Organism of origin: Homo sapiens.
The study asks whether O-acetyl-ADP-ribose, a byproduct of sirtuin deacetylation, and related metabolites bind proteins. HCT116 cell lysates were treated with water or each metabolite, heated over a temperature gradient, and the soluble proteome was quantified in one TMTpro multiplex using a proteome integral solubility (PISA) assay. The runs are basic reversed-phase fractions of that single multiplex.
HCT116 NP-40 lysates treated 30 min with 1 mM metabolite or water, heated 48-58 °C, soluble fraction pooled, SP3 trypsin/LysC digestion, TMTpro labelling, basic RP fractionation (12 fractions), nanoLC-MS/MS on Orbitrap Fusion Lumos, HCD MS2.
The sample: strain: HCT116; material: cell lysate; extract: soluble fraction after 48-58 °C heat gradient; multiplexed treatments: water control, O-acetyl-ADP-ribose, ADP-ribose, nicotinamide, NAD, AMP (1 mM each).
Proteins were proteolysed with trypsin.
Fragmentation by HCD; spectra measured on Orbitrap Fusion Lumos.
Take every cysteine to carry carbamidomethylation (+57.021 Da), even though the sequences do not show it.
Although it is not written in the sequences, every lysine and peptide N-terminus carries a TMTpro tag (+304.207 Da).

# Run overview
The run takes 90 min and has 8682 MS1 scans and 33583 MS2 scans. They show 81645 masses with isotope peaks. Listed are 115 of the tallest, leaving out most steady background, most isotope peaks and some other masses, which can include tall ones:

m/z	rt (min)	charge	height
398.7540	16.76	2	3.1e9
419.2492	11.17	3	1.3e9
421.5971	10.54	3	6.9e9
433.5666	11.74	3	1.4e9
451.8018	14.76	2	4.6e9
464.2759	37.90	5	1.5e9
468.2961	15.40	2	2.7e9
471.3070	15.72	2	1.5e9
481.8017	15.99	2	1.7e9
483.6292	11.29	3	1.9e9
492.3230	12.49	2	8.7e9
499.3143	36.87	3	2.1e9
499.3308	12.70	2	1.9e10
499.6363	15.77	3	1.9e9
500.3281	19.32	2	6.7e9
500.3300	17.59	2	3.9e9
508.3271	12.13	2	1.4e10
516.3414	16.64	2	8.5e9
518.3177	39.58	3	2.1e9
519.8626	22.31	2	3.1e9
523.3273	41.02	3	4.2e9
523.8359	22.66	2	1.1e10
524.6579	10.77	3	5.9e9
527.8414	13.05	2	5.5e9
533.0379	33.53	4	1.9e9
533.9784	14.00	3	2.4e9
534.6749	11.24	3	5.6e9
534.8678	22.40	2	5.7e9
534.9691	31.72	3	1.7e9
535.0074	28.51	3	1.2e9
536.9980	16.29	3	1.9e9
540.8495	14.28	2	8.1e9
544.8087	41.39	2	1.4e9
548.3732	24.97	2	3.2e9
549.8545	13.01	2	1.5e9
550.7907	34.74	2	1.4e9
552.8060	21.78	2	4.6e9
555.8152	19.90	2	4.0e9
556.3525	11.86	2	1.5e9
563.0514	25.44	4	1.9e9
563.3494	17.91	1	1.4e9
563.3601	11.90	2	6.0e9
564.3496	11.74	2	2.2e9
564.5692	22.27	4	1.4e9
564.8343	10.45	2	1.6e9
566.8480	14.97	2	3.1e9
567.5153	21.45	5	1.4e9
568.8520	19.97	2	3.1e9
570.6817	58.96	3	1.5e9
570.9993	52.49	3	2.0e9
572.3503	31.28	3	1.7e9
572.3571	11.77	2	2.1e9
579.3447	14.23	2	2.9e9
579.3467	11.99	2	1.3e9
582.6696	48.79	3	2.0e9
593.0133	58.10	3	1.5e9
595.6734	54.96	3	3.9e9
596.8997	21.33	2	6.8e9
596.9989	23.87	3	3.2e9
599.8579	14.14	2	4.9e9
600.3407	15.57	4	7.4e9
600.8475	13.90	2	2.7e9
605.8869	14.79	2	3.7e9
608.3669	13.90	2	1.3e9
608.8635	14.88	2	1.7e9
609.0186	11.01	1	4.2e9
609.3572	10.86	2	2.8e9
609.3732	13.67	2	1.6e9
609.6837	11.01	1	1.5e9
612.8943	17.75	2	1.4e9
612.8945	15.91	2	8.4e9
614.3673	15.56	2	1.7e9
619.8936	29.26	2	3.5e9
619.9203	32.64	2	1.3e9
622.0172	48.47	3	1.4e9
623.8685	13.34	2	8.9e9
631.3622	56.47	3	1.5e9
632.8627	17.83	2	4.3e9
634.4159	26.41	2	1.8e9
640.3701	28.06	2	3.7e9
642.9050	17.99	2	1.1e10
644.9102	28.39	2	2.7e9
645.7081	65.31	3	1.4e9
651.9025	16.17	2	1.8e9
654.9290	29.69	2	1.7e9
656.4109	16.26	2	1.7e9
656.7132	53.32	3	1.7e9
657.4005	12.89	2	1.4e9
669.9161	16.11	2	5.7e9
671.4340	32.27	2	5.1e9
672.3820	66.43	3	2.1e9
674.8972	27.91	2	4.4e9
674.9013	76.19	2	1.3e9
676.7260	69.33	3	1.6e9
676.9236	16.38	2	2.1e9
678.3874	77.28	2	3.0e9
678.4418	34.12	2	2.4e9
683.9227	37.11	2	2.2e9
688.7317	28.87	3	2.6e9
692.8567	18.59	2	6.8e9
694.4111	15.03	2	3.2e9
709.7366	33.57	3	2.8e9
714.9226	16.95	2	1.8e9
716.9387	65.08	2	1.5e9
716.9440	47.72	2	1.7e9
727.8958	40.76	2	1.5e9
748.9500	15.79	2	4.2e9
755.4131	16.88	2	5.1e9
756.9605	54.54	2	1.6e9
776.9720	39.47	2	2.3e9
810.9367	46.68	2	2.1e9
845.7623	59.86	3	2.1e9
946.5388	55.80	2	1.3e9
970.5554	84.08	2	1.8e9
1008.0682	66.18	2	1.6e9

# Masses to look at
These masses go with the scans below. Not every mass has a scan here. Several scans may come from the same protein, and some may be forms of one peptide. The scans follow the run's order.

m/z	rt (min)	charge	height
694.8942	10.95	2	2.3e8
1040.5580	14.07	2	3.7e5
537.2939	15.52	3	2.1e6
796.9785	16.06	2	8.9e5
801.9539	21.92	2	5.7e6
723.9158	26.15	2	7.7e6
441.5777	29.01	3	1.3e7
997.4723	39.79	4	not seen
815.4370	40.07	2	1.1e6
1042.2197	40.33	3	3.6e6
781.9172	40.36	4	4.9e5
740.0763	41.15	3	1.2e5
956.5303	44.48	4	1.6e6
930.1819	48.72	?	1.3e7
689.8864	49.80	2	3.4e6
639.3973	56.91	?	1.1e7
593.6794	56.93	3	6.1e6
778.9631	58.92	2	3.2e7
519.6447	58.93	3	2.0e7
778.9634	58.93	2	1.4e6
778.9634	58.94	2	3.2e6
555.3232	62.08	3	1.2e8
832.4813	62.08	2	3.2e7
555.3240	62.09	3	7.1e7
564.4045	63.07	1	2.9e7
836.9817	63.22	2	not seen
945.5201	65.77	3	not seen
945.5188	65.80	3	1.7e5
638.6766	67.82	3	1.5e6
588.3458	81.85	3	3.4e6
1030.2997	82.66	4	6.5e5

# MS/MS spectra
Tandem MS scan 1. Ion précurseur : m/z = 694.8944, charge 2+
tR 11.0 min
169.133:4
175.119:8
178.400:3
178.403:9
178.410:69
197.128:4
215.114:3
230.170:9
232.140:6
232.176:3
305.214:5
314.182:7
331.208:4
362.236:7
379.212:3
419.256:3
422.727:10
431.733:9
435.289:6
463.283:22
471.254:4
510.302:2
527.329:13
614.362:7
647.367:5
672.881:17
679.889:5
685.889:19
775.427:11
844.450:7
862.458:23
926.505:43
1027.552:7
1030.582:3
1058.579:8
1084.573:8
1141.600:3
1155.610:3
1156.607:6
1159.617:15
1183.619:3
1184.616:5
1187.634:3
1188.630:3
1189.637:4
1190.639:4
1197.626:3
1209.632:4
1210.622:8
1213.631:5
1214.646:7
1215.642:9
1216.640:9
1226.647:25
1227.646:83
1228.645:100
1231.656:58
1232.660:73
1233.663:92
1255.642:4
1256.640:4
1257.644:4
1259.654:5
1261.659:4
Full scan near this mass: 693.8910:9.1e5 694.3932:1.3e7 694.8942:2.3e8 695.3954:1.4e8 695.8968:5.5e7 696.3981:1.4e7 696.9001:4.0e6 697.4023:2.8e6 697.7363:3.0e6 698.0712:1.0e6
Putative peptide: GTPSQSPVVGR
Certainty: 0.99
Peaks accounted for:
175.119  y1+
232.140  y2+
331.208  y3+
527.329  y5+
614.362  y6+
926.505  y9+
1027.552  y10+
362.236  b1+
463.283  b2+
647.367  b4+
775.427  b5+
862.458  b6+
1058.579  b8+
215.114  y2-NH3+
314.182  y3-NH3+
510.302  y5-NH3+
844.450  b6-H2O+
435.289  a2+
1030.582  a8+
685.889  precursor-H2O++
305.214  tag ion

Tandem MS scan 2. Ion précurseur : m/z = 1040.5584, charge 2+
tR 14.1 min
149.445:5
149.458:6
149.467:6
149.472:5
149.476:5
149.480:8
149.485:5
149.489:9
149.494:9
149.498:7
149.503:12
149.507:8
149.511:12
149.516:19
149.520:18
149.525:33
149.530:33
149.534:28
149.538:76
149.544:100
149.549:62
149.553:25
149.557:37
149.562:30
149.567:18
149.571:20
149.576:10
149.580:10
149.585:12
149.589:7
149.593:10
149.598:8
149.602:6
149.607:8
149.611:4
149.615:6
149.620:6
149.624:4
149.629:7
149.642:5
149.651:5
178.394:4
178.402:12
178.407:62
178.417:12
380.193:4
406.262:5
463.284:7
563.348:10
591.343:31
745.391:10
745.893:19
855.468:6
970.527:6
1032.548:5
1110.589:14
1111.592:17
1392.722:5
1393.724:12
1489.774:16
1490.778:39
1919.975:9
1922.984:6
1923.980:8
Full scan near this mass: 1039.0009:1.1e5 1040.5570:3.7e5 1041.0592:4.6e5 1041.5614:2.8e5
Putative peptide: TGQPPGQPSAPSQLSAPR
Certainty: 0.85
Peaks accounted for:
855.468  y8+
1110.589  y11+
1392.722  y14+
1489.774  y15+
745.391  y15++
406.262  b1+
463.284  b2+
591.343  b3+
970.527  b7+
563.348  a3+
1111.592  y11+ iso1

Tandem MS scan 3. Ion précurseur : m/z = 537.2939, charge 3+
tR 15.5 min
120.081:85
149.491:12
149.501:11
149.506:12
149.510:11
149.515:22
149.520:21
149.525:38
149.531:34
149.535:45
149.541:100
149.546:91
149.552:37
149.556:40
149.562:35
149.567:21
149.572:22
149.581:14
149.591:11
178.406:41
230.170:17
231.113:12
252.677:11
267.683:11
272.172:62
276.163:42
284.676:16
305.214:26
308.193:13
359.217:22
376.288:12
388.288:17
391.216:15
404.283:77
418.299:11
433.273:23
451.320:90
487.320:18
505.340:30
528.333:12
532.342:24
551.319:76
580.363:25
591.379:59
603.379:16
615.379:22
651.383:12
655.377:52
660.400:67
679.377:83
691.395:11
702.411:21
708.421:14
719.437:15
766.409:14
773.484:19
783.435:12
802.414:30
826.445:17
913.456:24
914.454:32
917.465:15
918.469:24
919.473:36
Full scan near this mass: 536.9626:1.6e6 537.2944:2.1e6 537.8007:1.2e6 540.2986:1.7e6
Putative peptide: no peptide assigned

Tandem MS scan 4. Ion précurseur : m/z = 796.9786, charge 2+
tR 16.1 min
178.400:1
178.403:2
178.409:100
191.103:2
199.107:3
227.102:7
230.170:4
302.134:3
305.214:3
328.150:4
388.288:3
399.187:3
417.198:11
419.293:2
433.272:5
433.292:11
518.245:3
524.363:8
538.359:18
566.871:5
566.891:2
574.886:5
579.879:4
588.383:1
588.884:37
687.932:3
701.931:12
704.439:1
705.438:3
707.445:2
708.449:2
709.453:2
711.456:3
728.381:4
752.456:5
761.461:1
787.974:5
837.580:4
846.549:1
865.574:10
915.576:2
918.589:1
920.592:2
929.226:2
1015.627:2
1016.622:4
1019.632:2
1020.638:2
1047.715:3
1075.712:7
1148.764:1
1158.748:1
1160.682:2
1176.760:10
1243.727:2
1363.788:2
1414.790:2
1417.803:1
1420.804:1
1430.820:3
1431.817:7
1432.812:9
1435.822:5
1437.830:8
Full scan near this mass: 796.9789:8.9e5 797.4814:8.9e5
Putative peptide: QKPITPETA
Certainty: 0.99
Peaks accounted for:
191.103  y2+
417.198  y4+
518.245  y5+
728.381  y7+
1160.682  y8+
433.272  b1+
865.574  b2+
1075.712  b4+
538.359  b4++
1176.760  b5+
588.884  b5++
701.931  b7++
752.456  b8++
302.134  y3-H2O+
399.187  y4-H2O+
1158.748  b5-H2O+
579.879  b5-H2O++
837.580  a2+
1047.715  a4+
1148.764  a5+
787.974  precursor-H2O++
328.150  int TPE
305.214  tag ion

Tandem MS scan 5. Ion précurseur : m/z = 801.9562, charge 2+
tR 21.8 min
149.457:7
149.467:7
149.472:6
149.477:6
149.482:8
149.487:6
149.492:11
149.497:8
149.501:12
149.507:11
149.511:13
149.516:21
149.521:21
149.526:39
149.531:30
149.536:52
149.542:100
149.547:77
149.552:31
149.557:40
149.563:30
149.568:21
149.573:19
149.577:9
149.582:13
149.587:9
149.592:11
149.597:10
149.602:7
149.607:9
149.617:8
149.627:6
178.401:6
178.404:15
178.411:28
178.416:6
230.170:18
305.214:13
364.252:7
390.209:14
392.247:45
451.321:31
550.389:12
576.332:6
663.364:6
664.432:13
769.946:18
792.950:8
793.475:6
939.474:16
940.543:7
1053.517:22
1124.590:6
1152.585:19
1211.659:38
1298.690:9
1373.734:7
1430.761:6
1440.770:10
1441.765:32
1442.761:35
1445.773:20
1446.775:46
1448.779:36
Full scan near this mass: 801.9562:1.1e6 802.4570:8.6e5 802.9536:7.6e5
Putative peptide: SPSSFENVK
Certainty: 0.99
Peaks accounted for:
451.321  y1+
550.389  y2+
664.432  y3+
793.475  y4+
940.543  y5+
1211.659  y8+
392.247  b1+
576.332  b3+
663.364  b4+
939.474  b6+
1053.517  b7+
1152.585  b8+
364.252  a1+
1124.590  a8+
792.950  precursor-H2O++
305.214  tag ion

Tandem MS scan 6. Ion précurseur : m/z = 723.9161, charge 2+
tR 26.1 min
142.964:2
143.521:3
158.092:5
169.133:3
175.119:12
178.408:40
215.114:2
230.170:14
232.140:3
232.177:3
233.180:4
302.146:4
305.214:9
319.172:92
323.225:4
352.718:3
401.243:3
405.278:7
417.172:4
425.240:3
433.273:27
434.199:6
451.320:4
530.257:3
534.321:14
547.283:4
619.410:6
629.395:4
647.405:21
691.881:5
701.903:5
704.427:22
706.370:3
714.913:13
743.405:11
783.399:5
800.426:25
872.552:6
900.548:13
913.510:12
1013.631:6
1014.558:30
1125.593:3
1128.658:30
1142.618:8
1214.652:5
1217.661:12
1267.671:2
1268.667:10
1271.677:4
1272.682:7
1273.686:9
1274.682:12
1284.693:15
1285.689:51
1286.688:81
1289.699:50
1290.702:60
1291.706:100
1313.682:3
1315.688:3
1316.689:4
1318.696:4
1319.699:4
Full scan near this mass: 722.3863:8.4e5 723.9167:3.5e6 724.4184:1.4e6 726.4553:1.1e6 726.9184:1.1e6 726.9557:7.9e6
Putative peptide: QTLGPVLDSGR
Certainty: 0.99
Peaks accounted for:
175.119  y1+
232.140  y2+
319.172  y3+
434.199  y4+
547.283  y5+
743.405  y7+
800.426  y8+
913.510  y9+
1014.558  y10+
433.273  b1+
534.321  b2+
647.405  b3+
704.427  b4+
900.548  b6+
1013.631  b7+
1128.658  b8+
158.092  y1-NH3+
215.114  y2-NH3+
302.146  y3-NH3+
417.172  y4-NH3+
530.257  y5-NH3+
783.399  y8-NH3+
629.395  b3-H2O+
405.278  a1+
619.410  a3+
872.552  a6+
714.913  precursor-H2O++
425.240  int PVLD
305.214  tag ion

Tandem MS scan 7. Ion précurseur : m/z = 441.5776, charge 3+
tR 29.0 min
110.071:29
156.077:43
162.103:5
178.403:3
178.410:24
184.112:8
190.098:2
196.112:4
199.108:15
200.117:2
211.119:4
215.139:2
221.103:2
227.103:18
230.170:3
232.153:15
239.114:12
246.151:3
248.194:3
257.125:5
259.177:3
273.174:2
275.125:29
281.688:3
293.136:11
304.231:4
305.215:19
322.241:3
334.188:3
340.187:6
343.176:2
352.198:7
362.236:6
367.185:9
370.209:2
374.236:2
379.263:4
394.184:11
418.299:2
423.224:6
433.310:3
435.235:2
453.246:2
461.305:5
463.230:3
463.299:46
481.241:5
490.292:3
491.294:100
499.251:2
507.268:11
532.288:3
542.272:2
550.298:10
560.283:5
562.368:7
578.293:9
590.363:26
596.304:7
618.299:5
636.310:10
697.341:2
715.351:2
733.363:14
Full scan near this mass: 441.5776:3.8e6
Putative peptide: WVPEITHH
Certainty: 0.99
Peaks accounted for:
156.077  y1+
293.136  y2+
394.184  y3+
507.268  y4+
636.310  y5+
733.363  y6+
367.185  y6++
491.294  b1+
590.363  b2+
275.125  y2-H2O+
618.299  y5-H2O+
715.351  y6-H2O+
463.299  a1+
562.368  a2+
199.108  int PE-CO
211.119  int TH-CO
215.139  int IT
221.103  int TH-H2O
227.103  int PE
239.114  int TH
334.188  int ITH-H2O
340.187  int PEI
352.198  int ITH
481.241  int EITH
578.293  int PEITH
110.071  imm. H
305.215  tag ion

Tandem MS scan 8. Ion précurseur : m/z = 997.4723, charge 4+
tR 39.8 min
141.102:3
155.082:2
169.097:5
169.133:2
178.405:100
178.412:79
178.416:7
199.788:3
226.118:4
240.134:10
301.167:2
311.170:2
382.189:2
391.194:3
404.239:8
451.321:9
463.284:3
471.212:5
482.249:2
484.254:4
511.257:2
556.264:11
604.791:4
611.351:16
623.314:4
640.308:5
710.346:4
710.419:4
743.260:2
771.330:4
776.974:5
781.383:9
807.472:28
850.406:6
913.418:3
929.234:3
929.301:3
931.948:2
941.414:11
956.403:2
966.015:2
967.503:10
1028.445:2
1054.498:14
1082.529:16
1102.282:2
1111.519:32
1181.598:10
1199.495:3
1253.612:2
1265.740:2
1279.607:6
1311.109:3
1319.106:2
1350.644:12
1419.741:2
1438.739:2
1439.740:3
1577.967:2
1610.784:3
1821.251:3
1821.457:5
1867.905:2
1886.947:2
Putative peptide: unassigned

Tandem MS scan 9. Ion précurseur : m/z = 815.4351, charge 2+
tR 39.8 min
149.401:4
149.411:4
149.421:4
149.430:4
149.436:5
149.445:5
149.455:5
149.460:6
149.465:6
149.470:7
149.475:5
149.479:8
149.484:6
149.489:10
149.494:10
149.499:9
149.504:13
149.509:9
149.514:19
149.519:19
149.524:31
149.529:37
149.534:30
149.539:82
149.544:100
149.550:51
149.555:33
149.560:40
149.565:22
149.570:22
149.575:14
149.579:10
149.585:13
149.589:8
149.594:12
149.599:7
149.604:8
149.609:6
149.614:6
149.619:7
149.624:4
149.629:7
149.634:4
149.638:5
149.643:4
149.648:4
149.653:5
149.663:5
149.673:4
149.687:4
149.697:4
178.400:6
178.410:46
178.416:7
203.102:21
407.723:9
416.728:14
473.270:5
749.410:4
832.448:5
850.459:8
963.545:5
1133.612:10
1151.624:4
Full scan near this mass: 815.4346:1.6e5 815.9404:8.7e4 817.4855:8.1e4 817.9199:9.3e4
Putative peptide: QQSTTLSTLYPS
Certainty: 0.40
Peaks accounted for:
203.102  y2+
749.410  b4+
850.459  b5+
963.545  b6+
1151.624  b8+
832.448  b5-H2O+
1133.612  b8-H2O+

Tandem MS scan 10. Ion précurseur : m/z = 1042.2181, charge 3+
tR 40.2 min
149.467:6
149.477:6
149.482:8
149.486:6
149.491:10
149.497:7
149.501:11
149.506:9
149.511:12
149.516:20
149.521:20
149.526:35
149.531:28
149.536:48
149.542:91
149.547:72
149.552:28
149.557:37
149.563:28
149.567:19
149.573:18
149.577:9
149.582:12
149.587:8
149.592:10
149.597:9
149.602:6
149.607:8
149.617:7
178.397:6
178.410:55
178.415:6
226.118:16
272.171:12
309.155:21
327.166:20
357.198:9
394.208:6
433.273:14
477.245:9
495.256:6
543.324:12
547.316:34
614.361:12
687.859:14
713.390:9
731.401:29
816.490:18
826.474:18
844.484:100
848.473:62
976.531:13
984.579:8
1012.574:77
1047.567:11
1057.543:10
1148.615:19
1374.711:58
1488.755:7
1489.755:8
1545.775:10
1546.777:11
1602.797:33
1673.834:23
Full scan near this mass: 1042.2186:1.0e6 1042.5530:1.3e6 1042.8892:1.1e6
Putative peptide: QNPSLPAPQTLAGGNPETAQPHAGTLPR
Certainty: 0.99
Peaks accounted for:
272.171  y2+
543.324  y5+
614.361  y6+
848.473  y8+
976.531  y9+
1047.567  y10+
1148.615  y11+
1374.711  y13+
687.859  y13++
1488.755  y14+
1545.775  y15+
1602.797  y16+
1673.834  y17+
433.273  b1+
547.316  b2+
731.401  b4+
844.484  b5+
1012.574  b7+
713.390  b4-H2O+
826.474  b5-H2O+
816.490  a5+
984.579  a7+
226.118  int PQ
309.155  int PQT-H2O
327.166  int PQT
394.208  int PAPQ
495.256  int PAPQT
1489.755  y14+ iso1
1546.777  y15+ iso1

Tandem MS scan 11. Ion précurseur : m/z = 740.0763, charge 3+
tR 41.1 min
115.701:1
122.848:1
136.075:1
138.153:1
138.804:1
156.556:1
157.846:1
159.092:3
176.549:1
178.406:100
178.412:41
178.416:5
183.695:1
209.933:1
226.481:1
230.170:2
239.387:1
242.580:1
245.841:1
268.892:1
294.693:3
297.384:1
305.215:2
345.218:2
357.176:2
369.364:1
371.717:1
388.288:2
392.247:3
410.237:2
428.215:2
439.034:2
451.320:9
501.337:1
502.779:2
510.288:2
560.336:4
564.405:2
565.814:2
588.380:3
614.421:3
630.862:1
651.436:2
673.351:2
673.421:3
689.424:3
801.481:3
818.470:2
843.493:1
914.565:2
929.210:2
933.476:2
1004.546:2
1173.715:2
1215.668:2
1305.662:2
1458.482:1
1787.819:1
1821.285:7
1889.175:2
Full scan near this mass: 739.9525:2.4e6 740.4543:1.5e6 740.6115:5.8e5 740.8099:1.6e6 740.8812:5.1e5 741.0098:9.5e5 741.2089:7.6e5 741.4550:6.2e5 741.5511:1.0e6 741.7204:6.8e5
Putative peptide: SPAIQINGEWETHK
Certainty: 0.99
Peaks accounted for:
451.320  y1+
588.380  y2+
294.693  y2++
689.424  y3+
345.218  y3++
818.470  y4+
1004.546  y5+
502.779  y5++
392.247  b1+
560.336  b3+
673.421  b4+
801.481  b5+
914.565  b6+
159.092  imm. W
305.215  tag ion

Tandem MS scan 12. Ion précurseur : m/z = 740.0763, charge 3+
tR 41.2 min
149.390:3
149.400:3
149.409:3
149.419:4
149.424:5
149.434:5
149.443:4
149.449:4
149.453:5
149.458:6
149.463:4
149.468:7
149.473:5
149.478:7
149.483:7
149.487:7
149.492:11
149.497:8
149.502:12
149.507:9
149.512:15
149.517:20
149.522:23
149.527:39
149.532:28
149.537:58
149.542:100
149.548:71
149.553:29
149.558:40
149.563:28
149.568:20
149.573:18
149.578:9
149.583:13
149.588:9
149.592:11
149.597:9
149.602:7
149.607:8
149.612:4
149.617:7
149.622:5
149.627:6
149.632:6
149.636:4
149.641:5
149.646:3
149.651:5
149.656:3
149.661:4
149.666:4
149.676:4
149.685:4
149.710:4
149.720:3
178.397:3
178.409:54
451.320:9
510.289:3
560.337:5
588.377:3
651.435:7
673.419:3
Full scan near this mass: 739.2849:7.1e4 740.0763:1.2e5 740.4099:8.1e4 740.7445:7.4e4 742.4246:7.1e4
Putative peptide: no peptide assigned

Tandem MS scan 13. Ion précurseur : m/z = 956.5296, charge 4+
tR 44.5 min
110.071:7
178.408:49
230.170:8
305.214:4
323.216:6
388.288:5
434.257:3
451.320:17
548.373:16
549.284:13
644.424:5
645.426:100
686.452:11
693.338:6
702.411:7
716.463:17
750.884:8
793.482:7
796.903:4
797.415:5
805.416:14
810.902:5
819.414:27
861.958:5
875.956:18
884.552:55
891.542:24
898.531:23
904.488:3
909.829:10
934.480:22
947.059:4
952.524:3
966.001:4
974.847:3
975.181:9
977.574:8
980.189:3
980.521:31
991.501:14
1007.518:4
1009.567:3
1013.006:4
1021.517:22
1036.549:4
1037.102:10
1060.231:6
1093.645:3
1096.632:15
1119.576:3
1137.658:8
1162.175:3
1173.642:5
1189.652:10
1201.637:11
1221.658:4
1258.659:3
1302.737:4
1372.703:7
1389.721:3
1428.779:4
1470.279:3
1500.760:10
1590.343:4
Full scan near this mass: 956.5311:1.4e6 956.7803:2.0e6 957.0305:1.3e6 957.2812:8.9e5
Putative peptide: EDGSLQGPIGNQHIYQPVGKPDPAAPPK
Certainty: 0.99
Peaks accounted for:
451.320  y1+
548.373  y2+
645.426  y3+
323.216  y3++
716.463  y4+
884.552  y6+
1096.632  y8+
793.482  y10++
891.542  y12++
1037.102  y14++
1093.645  y15++
1162.175  y16++
434.257  b1+
549.284  b2+
693.338  b4+
934.480  b6+
991.501  b7+
1201.637  b9+
1258.659  b10+
1372.703  b11+
1500.760  b12+
819.414  b13++
875.956  b14++
1021.517  b16++
1119.576  b18++
909.829  b20+++
1470.279  b22++
980.521  b22+++
1036.549  b24+++
1060.231  b25+++
947.059  y13-NH3++
1302.737  y19-H2O++
810.902  b13-NH3++
1013.006  b16-NH3++
1173.642  a9+
686.452  int PVGK
702.411  int GKPD
898.531  int PVGKPD
110.071  imm. H
305.214  tag ion

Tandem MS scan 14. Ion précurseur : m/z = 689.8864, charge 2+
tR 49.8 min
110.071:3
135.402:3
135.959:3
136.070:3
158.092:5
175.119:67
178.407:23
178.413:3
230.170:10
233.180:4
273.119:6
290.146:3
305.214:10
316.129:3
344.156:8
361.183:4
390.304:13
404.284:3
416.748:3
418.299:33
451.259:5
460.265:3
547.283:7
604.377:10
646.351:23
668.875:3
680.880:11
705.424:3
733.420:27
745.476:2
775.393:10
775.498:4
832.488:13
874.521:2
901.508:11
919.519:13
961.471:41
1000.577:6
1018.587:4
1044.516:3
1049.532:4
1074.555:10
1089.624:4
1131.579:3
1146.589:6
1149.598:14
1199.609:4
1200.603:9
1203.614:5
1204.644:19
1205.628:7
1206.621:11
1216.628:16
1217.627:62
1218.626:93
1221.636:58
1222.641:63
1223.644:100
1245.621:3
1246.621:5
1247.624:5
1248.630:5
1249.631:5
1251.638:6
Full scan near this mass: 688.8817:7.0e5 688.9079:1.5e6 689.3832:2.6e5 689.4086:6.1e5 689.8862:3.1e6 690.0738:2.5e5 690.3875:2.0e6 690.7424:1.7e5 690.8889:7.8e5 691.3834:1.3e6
Putative peptide: LWEVSVADR
Certainty: 0.99
Peaks accounted for:
175.119  y1+
290.146  y2+
361.183  y3+
547.283  y5+
646.351  y6+
775.393  y7+
961.471  y8+
418.299  b1+
604.377  b2+
733.420  b3+
832.488  b4+
919.519  b5+
1018.587  b6+
1089.624  b7+
1204.644  b8+
158.092  y1-NH3+
273.119  y2-NH3+
344.156  y3-NH3+
901.508  b5-H2O+
1000.577  b6-H2O+
390.304  a1+
705.424  a3+
680.880  precursor-H2O++
305.214  tag ion

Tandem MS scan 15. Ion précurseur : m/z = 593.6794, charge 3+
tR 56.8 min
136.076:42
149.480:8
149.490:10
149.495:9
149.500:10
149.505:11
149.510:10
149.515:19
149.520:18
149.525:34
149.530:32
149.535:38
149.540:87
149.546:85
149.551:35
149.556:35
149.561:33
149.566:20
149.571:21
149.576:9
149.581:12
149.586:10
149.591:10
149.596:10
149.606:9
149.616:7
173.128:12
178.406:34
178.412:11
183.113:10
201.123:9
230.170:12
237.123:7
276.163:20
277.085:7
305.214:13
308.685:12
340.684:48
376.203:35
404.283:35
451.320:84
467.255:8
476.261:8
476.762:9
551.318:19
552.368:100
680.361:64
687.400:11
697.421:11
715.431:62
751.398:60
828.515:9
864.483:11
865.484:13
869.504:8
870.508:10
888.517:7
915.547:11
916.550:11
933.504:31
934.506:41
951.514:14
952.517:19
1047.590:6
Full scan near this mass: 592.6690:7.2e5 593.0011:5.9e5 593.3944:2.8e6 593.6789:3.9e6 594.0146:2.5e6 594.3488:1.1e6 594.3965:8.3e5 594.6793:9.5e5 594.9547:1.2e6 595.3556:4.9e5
Putative peptide: VM(+15.99)EALSLYTK
Certainty: 0.99
Peaks accounted for:
451.320  y1+
552.368  y2+
715.431  y3+
828.515  y4+
915.547  y5+
404.283  b1+
551.318  b2+
680.361  b3+
751.398  b4+
864.483  b5+
951.514  b6+
697.421  y3-H2O+
687.400  b4-CH4SO+
933.504  b6-H2O+
136.076  imm. Y
305.214  tag ion
916.550  y5+ iso1

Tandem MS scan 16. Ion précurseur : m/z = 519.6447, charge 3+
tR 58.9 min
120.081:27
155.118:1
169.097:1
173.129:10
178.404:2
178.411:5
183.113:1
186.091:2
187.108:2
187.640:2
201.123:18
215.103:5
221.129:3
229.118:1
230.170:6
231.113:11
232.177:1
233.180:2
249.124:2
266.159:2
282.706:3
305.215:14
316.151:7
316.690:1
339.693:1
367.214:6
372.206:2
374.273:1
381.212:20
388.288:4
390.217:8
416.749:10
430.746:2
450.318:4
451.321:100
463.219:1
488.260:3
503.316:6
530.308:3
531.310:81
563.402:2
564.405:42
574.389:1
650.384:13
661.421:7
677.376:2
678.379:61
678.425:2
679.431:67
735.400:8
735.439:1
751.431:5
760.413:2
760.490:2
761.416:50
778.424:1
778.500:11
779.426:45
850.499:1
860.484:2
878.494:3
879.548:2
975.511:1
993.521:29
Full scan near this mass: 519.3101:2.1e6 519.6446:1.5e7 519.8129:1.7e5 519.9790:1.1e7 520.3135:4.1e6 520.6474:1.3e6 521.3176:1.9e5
Putative peptide: PEFTVDLK
Certainty: 0.99
Peaks accounted for:
451.321  y1+
564.405  y2+
282.706  y2++
679.431  y3+
778.500  y4+
879.548  y5+
531.310  b2+
678.379  b3+
779.426  b4+
878.494  b5+
993.521  b6+
661.421  y3-H2O+
760.490  y4-H2O+
761.416  b4-H2O+
860.484  b5-H2O+
975.511  b6-H2O+
374.273  a1+
503.316  a2+
650.384  a3+
751.431  a4+
850.499  a5+
173.129  int TV-CO
183.113  int TV-H2O
187.108  int VD-CO
201.123  int TV
215.103  int VD
221.129  int FT-CO
229.118  int DL
231.113  int FT-H2O
249.124  int FT
316.151  int TVD
463.219  int FTVD
120.081  imm. F
305.215  tag ion

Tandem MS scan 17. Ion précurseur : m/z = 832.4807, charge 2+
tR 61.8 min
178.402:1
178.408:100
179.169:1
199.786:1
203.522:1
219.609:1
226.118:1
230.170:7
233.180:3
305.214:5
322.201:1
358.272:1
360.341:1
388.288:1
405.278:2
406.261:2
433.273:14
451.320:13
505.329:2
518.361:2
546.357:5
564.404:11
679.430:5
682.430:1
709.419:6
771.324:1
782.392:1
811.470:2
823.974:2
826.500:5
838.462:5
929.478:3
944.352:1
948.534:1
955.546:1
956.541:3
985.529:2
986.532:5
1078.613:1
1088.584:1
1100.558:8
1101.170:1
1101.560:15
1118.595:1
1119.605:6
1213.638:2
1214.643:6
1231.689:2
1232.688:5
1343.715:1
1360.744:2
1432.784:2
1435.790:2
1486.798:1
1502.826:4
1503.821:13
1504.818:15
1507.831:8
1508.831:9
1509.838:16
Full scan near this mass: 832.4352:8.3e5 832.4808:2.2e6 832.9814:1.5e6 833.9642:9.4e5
Putative peptide: QLYEFDIK
Certainty: 0.99
Peaks accounted for:
451.320  y1+
564.404  y2+
679.430  y3+
826.500  y4+
955.546  y5+
1118.595  y6+
1231.689  y7+
433.273  b1+
546.357  b2+
709.419  b3+
838.462  b4+
985.529  b5+
1100.558  b6+
1213.638  b7+
405.278  a1+
518.361  a2+
823.974  precursor-NH3++
305.214  tag ion

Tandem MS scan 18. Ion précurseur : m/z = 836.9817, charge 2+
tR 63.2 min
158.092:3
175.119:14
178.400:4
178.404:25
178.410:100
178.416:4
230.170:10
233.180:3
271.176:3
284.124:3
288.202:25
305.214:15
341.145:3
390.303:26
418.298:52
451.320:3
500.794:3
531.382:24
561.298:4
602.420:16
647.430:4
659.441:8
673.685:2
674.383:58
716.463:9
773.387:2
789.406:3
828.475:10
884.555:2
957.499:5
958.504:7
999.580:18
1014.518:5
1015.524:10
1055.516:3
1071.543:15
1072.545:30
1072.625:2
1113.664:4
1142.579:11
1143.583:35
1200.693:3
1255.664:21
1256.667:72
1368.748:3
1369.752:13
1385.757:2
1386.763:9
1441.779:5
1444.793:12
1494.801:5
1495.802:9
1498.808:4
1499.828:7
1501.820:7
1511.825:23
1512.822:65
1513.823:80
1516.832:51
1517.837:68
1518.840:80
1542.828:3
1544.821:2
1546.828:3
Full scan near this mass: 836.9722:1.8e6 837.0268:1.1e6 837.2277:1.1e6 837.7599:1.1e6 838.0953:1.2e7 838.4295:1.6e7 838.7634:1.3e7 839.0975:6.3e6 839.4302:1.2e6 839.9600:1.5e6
Putative peptide: ILAGGPADLSGELR
Certainty: 0.99
Peaks accounted for:
175.119  y1+
288.202  y2+
561.298  y5+
674.383  y6+
789.406  y7+
957.499  y9+
1014.518  y10+
1071.543  y11+
1142.579  y12+
1255.664  y13+
418.298  b1+
531.382  b2+
602.420  b3+
659.441  b4+
716.463  b5+
884.555  b7+
999.580  b8+
1385.757  b12+
158.092  y1-NH3+
271.176  y2-NH3+
390.303  a1+
828.475  precursor-NH3++
284.124  int PAD
341.145  int GPAD
305.214  tag ion

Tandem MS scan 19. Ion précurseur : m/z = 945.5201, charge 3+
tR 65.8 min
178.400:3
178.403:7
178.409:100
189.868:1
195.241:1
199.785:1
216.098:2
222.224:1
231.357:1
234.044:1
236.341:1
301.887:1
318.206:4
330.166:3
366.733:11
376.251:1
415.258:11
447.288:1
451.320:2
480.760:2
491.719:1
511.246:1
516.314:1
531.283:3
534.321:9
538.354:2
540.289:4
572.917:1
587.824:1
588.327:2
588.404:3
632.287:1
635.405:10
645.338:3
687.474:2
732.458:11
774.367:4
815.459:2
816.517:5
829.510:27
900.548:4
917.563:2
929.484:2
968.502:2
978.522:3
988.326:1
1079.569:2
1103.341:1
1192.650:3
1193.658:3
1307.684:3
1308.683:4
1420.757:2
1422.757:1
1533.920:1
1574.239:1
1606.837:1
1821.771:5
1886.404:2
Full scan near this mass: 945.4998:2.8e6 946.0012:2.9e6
Putative peptide: AASPPSYTLDLGESQLAPPPSK
Certainty: 0.99
Peaks accounted for:
451.320  y1+
538.354  y2+
635.405  y3+
318.206  y3++
732.458  y4+
366.733  y4++
829.510  y5+
415.258  y5++
900.548  y6+
376.251  b1+
447.288  b2+
534.321  b3+
815.459  b6+
978.522  b7+
1079.569  b8+
1192.650  b9+
1307.684  b10+
1420.757  b11+
1606.837  b13+
516.314  b3-H2O+
330.166  int TLD
1193.658  b9+ iso1
1308.683  b10+ iso1

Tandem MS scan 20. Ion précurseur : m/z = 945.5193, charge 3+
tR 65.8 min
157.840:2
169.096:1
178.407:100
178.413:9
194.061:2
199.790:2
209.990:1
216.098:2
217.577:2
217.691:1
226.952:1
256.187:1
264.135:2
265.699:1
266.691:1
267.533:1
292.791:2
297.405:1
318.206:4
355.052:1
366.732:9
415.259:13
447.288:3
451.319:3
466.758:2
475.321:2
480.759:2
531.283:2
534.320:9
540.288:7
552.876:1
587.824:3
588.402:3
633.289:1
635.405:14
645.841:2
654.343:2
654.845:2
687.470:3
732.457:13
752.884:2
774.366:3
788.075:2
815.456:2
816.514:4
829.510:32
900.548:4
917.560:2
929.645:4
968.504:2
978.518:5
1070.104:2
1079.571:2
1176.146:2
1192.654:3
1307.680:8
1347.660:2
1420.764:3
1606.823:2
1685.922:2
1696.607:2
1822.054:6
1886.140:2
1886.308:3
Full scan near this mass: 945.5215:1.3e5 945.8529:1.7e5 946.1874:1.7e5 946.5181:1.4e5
The same precursor as scan 19 and at about the same time. Recurring here: scan 19's y1+, y3+, y3++, y4+, y4++, y5+, y5++ and y6+.
Putative peptide: AASPPSYTLDLGESQLAPPPSK
Certainty: 0.99
Peaks accounted for:
451.319  y1+
635.405  y3+
318.206  y3++
732.457  y4+
366.732  y4++
829.510  y5+
415.259  y5++
900.548  y6+
447.288  b2+
534.320  b3+
815.456  b6+
978.518  b7+
1079.571  b8+
1192.654  b9+
1307.680  b10+
1420.764  b11+
1606.823  b13+

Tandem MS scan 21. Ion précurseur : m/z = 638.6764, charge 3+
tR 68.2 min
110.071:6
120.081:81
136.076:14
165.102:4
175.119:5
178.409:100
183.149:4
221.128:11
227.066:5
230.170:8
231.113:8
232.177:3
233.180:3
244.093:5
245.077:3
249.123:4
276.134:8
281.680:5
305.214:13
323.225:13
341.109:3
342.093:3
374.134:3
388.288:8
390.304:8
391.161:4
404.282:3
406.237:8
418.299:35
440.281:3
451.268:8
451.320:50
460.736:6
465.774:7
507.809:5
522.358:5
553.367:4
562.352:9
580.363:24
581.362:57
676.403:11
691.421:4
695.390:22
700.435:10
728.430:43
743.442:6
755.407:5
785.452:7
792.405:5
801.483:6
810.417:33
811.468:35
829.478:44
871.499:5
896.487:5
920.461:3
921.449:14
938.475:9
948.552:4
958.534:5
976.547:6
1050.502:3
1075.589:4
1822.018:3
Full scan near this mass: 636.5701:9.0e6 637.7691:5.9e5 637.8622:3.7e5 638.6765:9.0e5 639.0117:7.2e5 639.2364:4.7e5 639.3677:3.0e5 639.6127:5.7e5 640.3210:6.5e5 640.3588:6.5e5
Putative peptide: LYFTFQDDEK
Certainty: 0.99
Peaks accounted for:
451.320  y1+
580.363  y2+
695.390  y3+
810.417  y4+
938.475  y5+
418.299  b1+
581.362  b2+
728.430  b3+
829.478  b4+
976.547  b5+
562.352  y2-H2O+
281.680  y2-H2O++
792.405  y4-H2O+
920.461  y5-H2O+
921.449  y5-NH3+
460.736  y5-H2O++
811.468  b4-H2O+
958.534  b5-H2O+
390.304  a1+
553.367  a2+
700.435  a3+
801.483  a4+
948.552  a5+
221.128  int FT-CO
227.066  int DE-H2O
231.113  int FT-H2O
244.093  int QD
245.077  int DE
249.123  int FT
276.134  int FQ
391.161  int FQD
120.081  imm. F
136.076  imm. Y
305.214  tag ion

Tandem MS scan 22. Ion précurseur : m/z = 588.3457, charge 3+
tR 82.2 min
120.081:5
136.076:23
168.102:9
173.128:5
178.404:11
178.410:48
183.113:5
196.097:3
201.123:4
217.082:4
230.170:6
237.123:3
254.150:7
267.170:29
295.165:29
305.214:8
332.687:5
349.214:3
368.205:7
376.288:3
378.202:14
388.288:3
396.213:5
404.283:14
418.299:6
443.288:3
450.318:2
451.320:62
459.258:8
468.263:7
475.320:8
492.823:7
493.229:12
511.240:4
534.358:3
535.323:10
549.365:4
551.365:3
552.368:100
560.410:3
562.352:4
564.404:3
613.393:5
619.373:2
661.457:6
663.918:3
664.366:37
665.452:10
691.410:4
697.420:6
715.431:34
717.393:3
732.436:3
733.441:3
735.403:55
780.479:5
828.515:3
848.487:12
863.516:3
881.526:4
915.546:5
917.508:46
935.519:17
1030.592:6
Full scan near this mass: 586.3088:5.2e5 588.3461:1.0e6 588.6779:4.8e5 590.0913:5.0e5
Against scan 15, this peptide measures about 16.00 Da lighter. Recurring here: scan 15's b1+, y1+, y2+, y3+, y4+ and y5+. Shifted by that mass: that scan's b2+ to 535.323, b3+ to 664.366, b4+ to 735.403, b5+ to 848.487, b6+ to 935.519.
Putative peptide: VMEALSLYTK
Certainty: 0.99
Peaks accounted for:
451.320  y1+
552.368  y2+
715.431  y3+
828.515  y4+
915.546  y5+
404.283  b1+
535.323  b2+
664.366  b3+
735.403  b4+
848.487  b5+
935.519  b6+
534.358  y2-H2O+
697.420  y3-H2O+
349.214  y3-H2O++
717.393  b4-H2O+
917.508  b6-H2O+
1030.592  b7-H2O+
376.288  a1+
173.128  int LS-CO
183.113  int LS-H2O
201.123  int LS
378.202  int LYT
136.076  imm. Y
305.214  tag ion

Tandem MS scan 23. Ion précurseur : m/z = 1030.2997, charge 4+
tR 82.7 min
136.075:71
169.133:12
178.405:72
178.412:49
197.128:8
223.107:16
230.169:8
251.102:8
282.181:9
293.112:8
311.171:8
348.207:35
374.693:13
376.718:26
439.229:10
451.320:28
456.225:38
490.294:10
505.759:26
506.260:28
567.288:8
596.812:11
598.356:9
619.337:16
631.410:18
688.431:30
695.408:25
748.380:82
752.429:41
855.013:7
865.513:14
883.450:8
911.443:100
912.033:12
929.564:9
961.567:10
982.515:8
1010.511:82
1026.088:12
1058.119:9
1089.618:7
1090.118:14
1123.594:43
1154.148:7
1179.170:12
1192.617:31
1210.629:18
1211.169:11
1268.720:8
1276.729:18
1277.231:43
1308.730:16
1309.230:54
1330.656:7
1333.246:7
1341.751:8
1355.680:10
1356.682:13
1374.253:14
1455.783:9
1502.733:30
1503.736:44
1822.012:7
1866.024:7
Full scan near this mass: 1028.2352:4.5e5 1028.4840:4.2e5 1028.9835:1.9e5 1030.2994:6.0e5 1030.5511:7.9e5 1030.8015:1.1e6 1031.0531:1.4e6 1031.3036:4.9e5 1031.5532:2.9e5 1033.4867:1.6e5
Putative peptide: GQEEYVLSYEPVNQQEVNYTRPVIILGPM(+15.99)K
Certainty: 0.90
Peaks accounted for:
451.320  y1+
598.356  y2+
695.408  y3+
348.207  y3++
752.429  y4+
376.718  y4++
865.513  y5+
1089.618  y16++
1308.730  y20++
490.294  b2+
619.337  b3+
748.380  b4+
911.443  b5+
1010.511  b6+
1123.594  b7+
1210.629  b8+
1502.733  b10+
631.410  y3-CH4SO+
688.431  y4-CH4SO+
961.567  y6-NH3+
1276.729  y20-CH4SO++
1192.617  b8-H2O+
1355.680  b9-H2O+
883.450  a5+
982.515  a6+
169.133  int PV-CO
197.128  int PV
223.107  int SY-CO
251.102  int SY
293.112  int EY
311.171  int PVN
439.229  int PVNQ
567.288  int PVNQQ
136.075  imm. Y
1090.118  y16++ iso1
1277.231  y20-CH4SO++ iso1
1356.682  b9-H2O+ iso1
1503.736  b10+ iso1

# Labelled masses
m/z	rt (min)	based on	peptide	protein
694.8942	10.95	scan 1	GTPSQSPVVGR	AGFG1
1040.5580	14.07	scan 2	TGQPPGQPSAPSQLSAPR	ARHGAP17
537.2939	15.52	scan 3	unknown	-
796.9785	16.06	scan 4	QKPITPETA	CDC42
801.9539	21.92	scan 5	SPSSFENVK	CDC42
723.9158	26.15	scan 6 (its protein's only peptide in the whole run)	QTLGPVLDSGR	OSBPL3 (rests on one peptide)
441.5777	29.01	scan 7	WVPEITHH	CDC42
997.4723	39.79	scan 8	unknown	-
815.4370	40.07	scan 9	QQSTTLSTLYPS (only a guess)	STAM, if the peptide is right
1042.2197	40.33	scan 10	QNPSLPAPQTLAGGNPETAQPHAGTLPR	ARHGAP17
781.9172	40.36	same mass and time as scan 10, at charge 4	QNPSLPAPQTLAGGNPETAQPHAGTLPR	ARHGAP17
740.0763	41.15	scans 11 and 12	SPAIQINGEWETHK	ARHGAP12
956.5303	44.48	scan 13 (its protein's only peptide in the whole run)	EDGSLQGPIGNQHIYQPVGKPDPAAPPK	PTK2 (rests on one peptide)
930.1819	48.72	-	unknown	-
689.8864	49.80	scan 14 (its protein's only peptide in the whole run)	LWEVSVADR	NKIRAS2 (rests on one peptide)
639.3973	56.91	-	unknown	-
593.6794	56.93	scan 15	VM(+15.99)EALSLYTK	STAM
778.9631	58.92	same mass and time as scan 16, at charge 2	PEFTVDLK	ARHGAP12
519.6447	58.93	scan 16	PEFTVDLK	ARHGAP12
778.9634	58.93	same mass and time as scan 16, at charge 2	PEFTVDLK	ARHGAP12
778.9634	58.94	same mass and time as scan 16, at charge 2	PEFTVDLK	ARHGAP12
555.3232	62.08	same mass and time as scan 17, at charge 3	QLYEFDIK	GNS
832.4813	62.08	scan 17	QLYEFDIK	GNS
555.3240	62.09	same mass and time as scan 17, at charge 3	QLYEFDIK	GNS
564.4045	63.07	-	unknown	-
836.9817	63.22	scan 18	ILAGGPADLSGELR	DLG1 (or a close relative)
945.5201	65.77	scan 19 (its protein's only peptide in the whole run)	AASPPSYTLDLGESQLAPPPSK	STRIP2 (rests on one peptide)
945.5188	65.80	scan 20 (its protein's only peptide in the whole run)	AASPPSYTLDLGESQLAPPPSK	STRIP2 (rests on one peptide)
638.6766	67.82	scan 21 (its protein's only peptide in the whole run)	LYFTFQDDEK	PDPK1 (or a close relative) (rests on one peptide)
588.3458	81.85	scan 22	VMEALSLYTK	STAM
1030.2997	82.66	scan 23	GQEEYVLSYEPVNQQEVNYTRPVIILGPM(+15.99)K	DLG1

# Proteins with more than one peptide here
- Scans 2 and 10: 2 peptides of Rho GTPase-activating protein 17 (ARHGAP17, Q68EM7). These scans cover residues 682-699 and 769-796 of its 881 residues.
- Scans 4, 5 and 7: 3 peptides of Cell division control protein 42 homolog (CDC42, P60953). These scans cover residues 86-94, 97-104 and 134-142 of its 191 residues.
- Scans 11 and 16: 2 peptides of Rho GTPase-activating protein 12 (ARHGAP12, Q8IWW6). These scans cover residues 262-275 and 518-525 of its 846 residues.
- Scans 18 and 23: 2 peptides of Disks large homolog 1 (DLG1, Q12959). These scans cover residues 494-507 and 695-724 of its 904 residues. 1 of the peptides could also come from a close relative.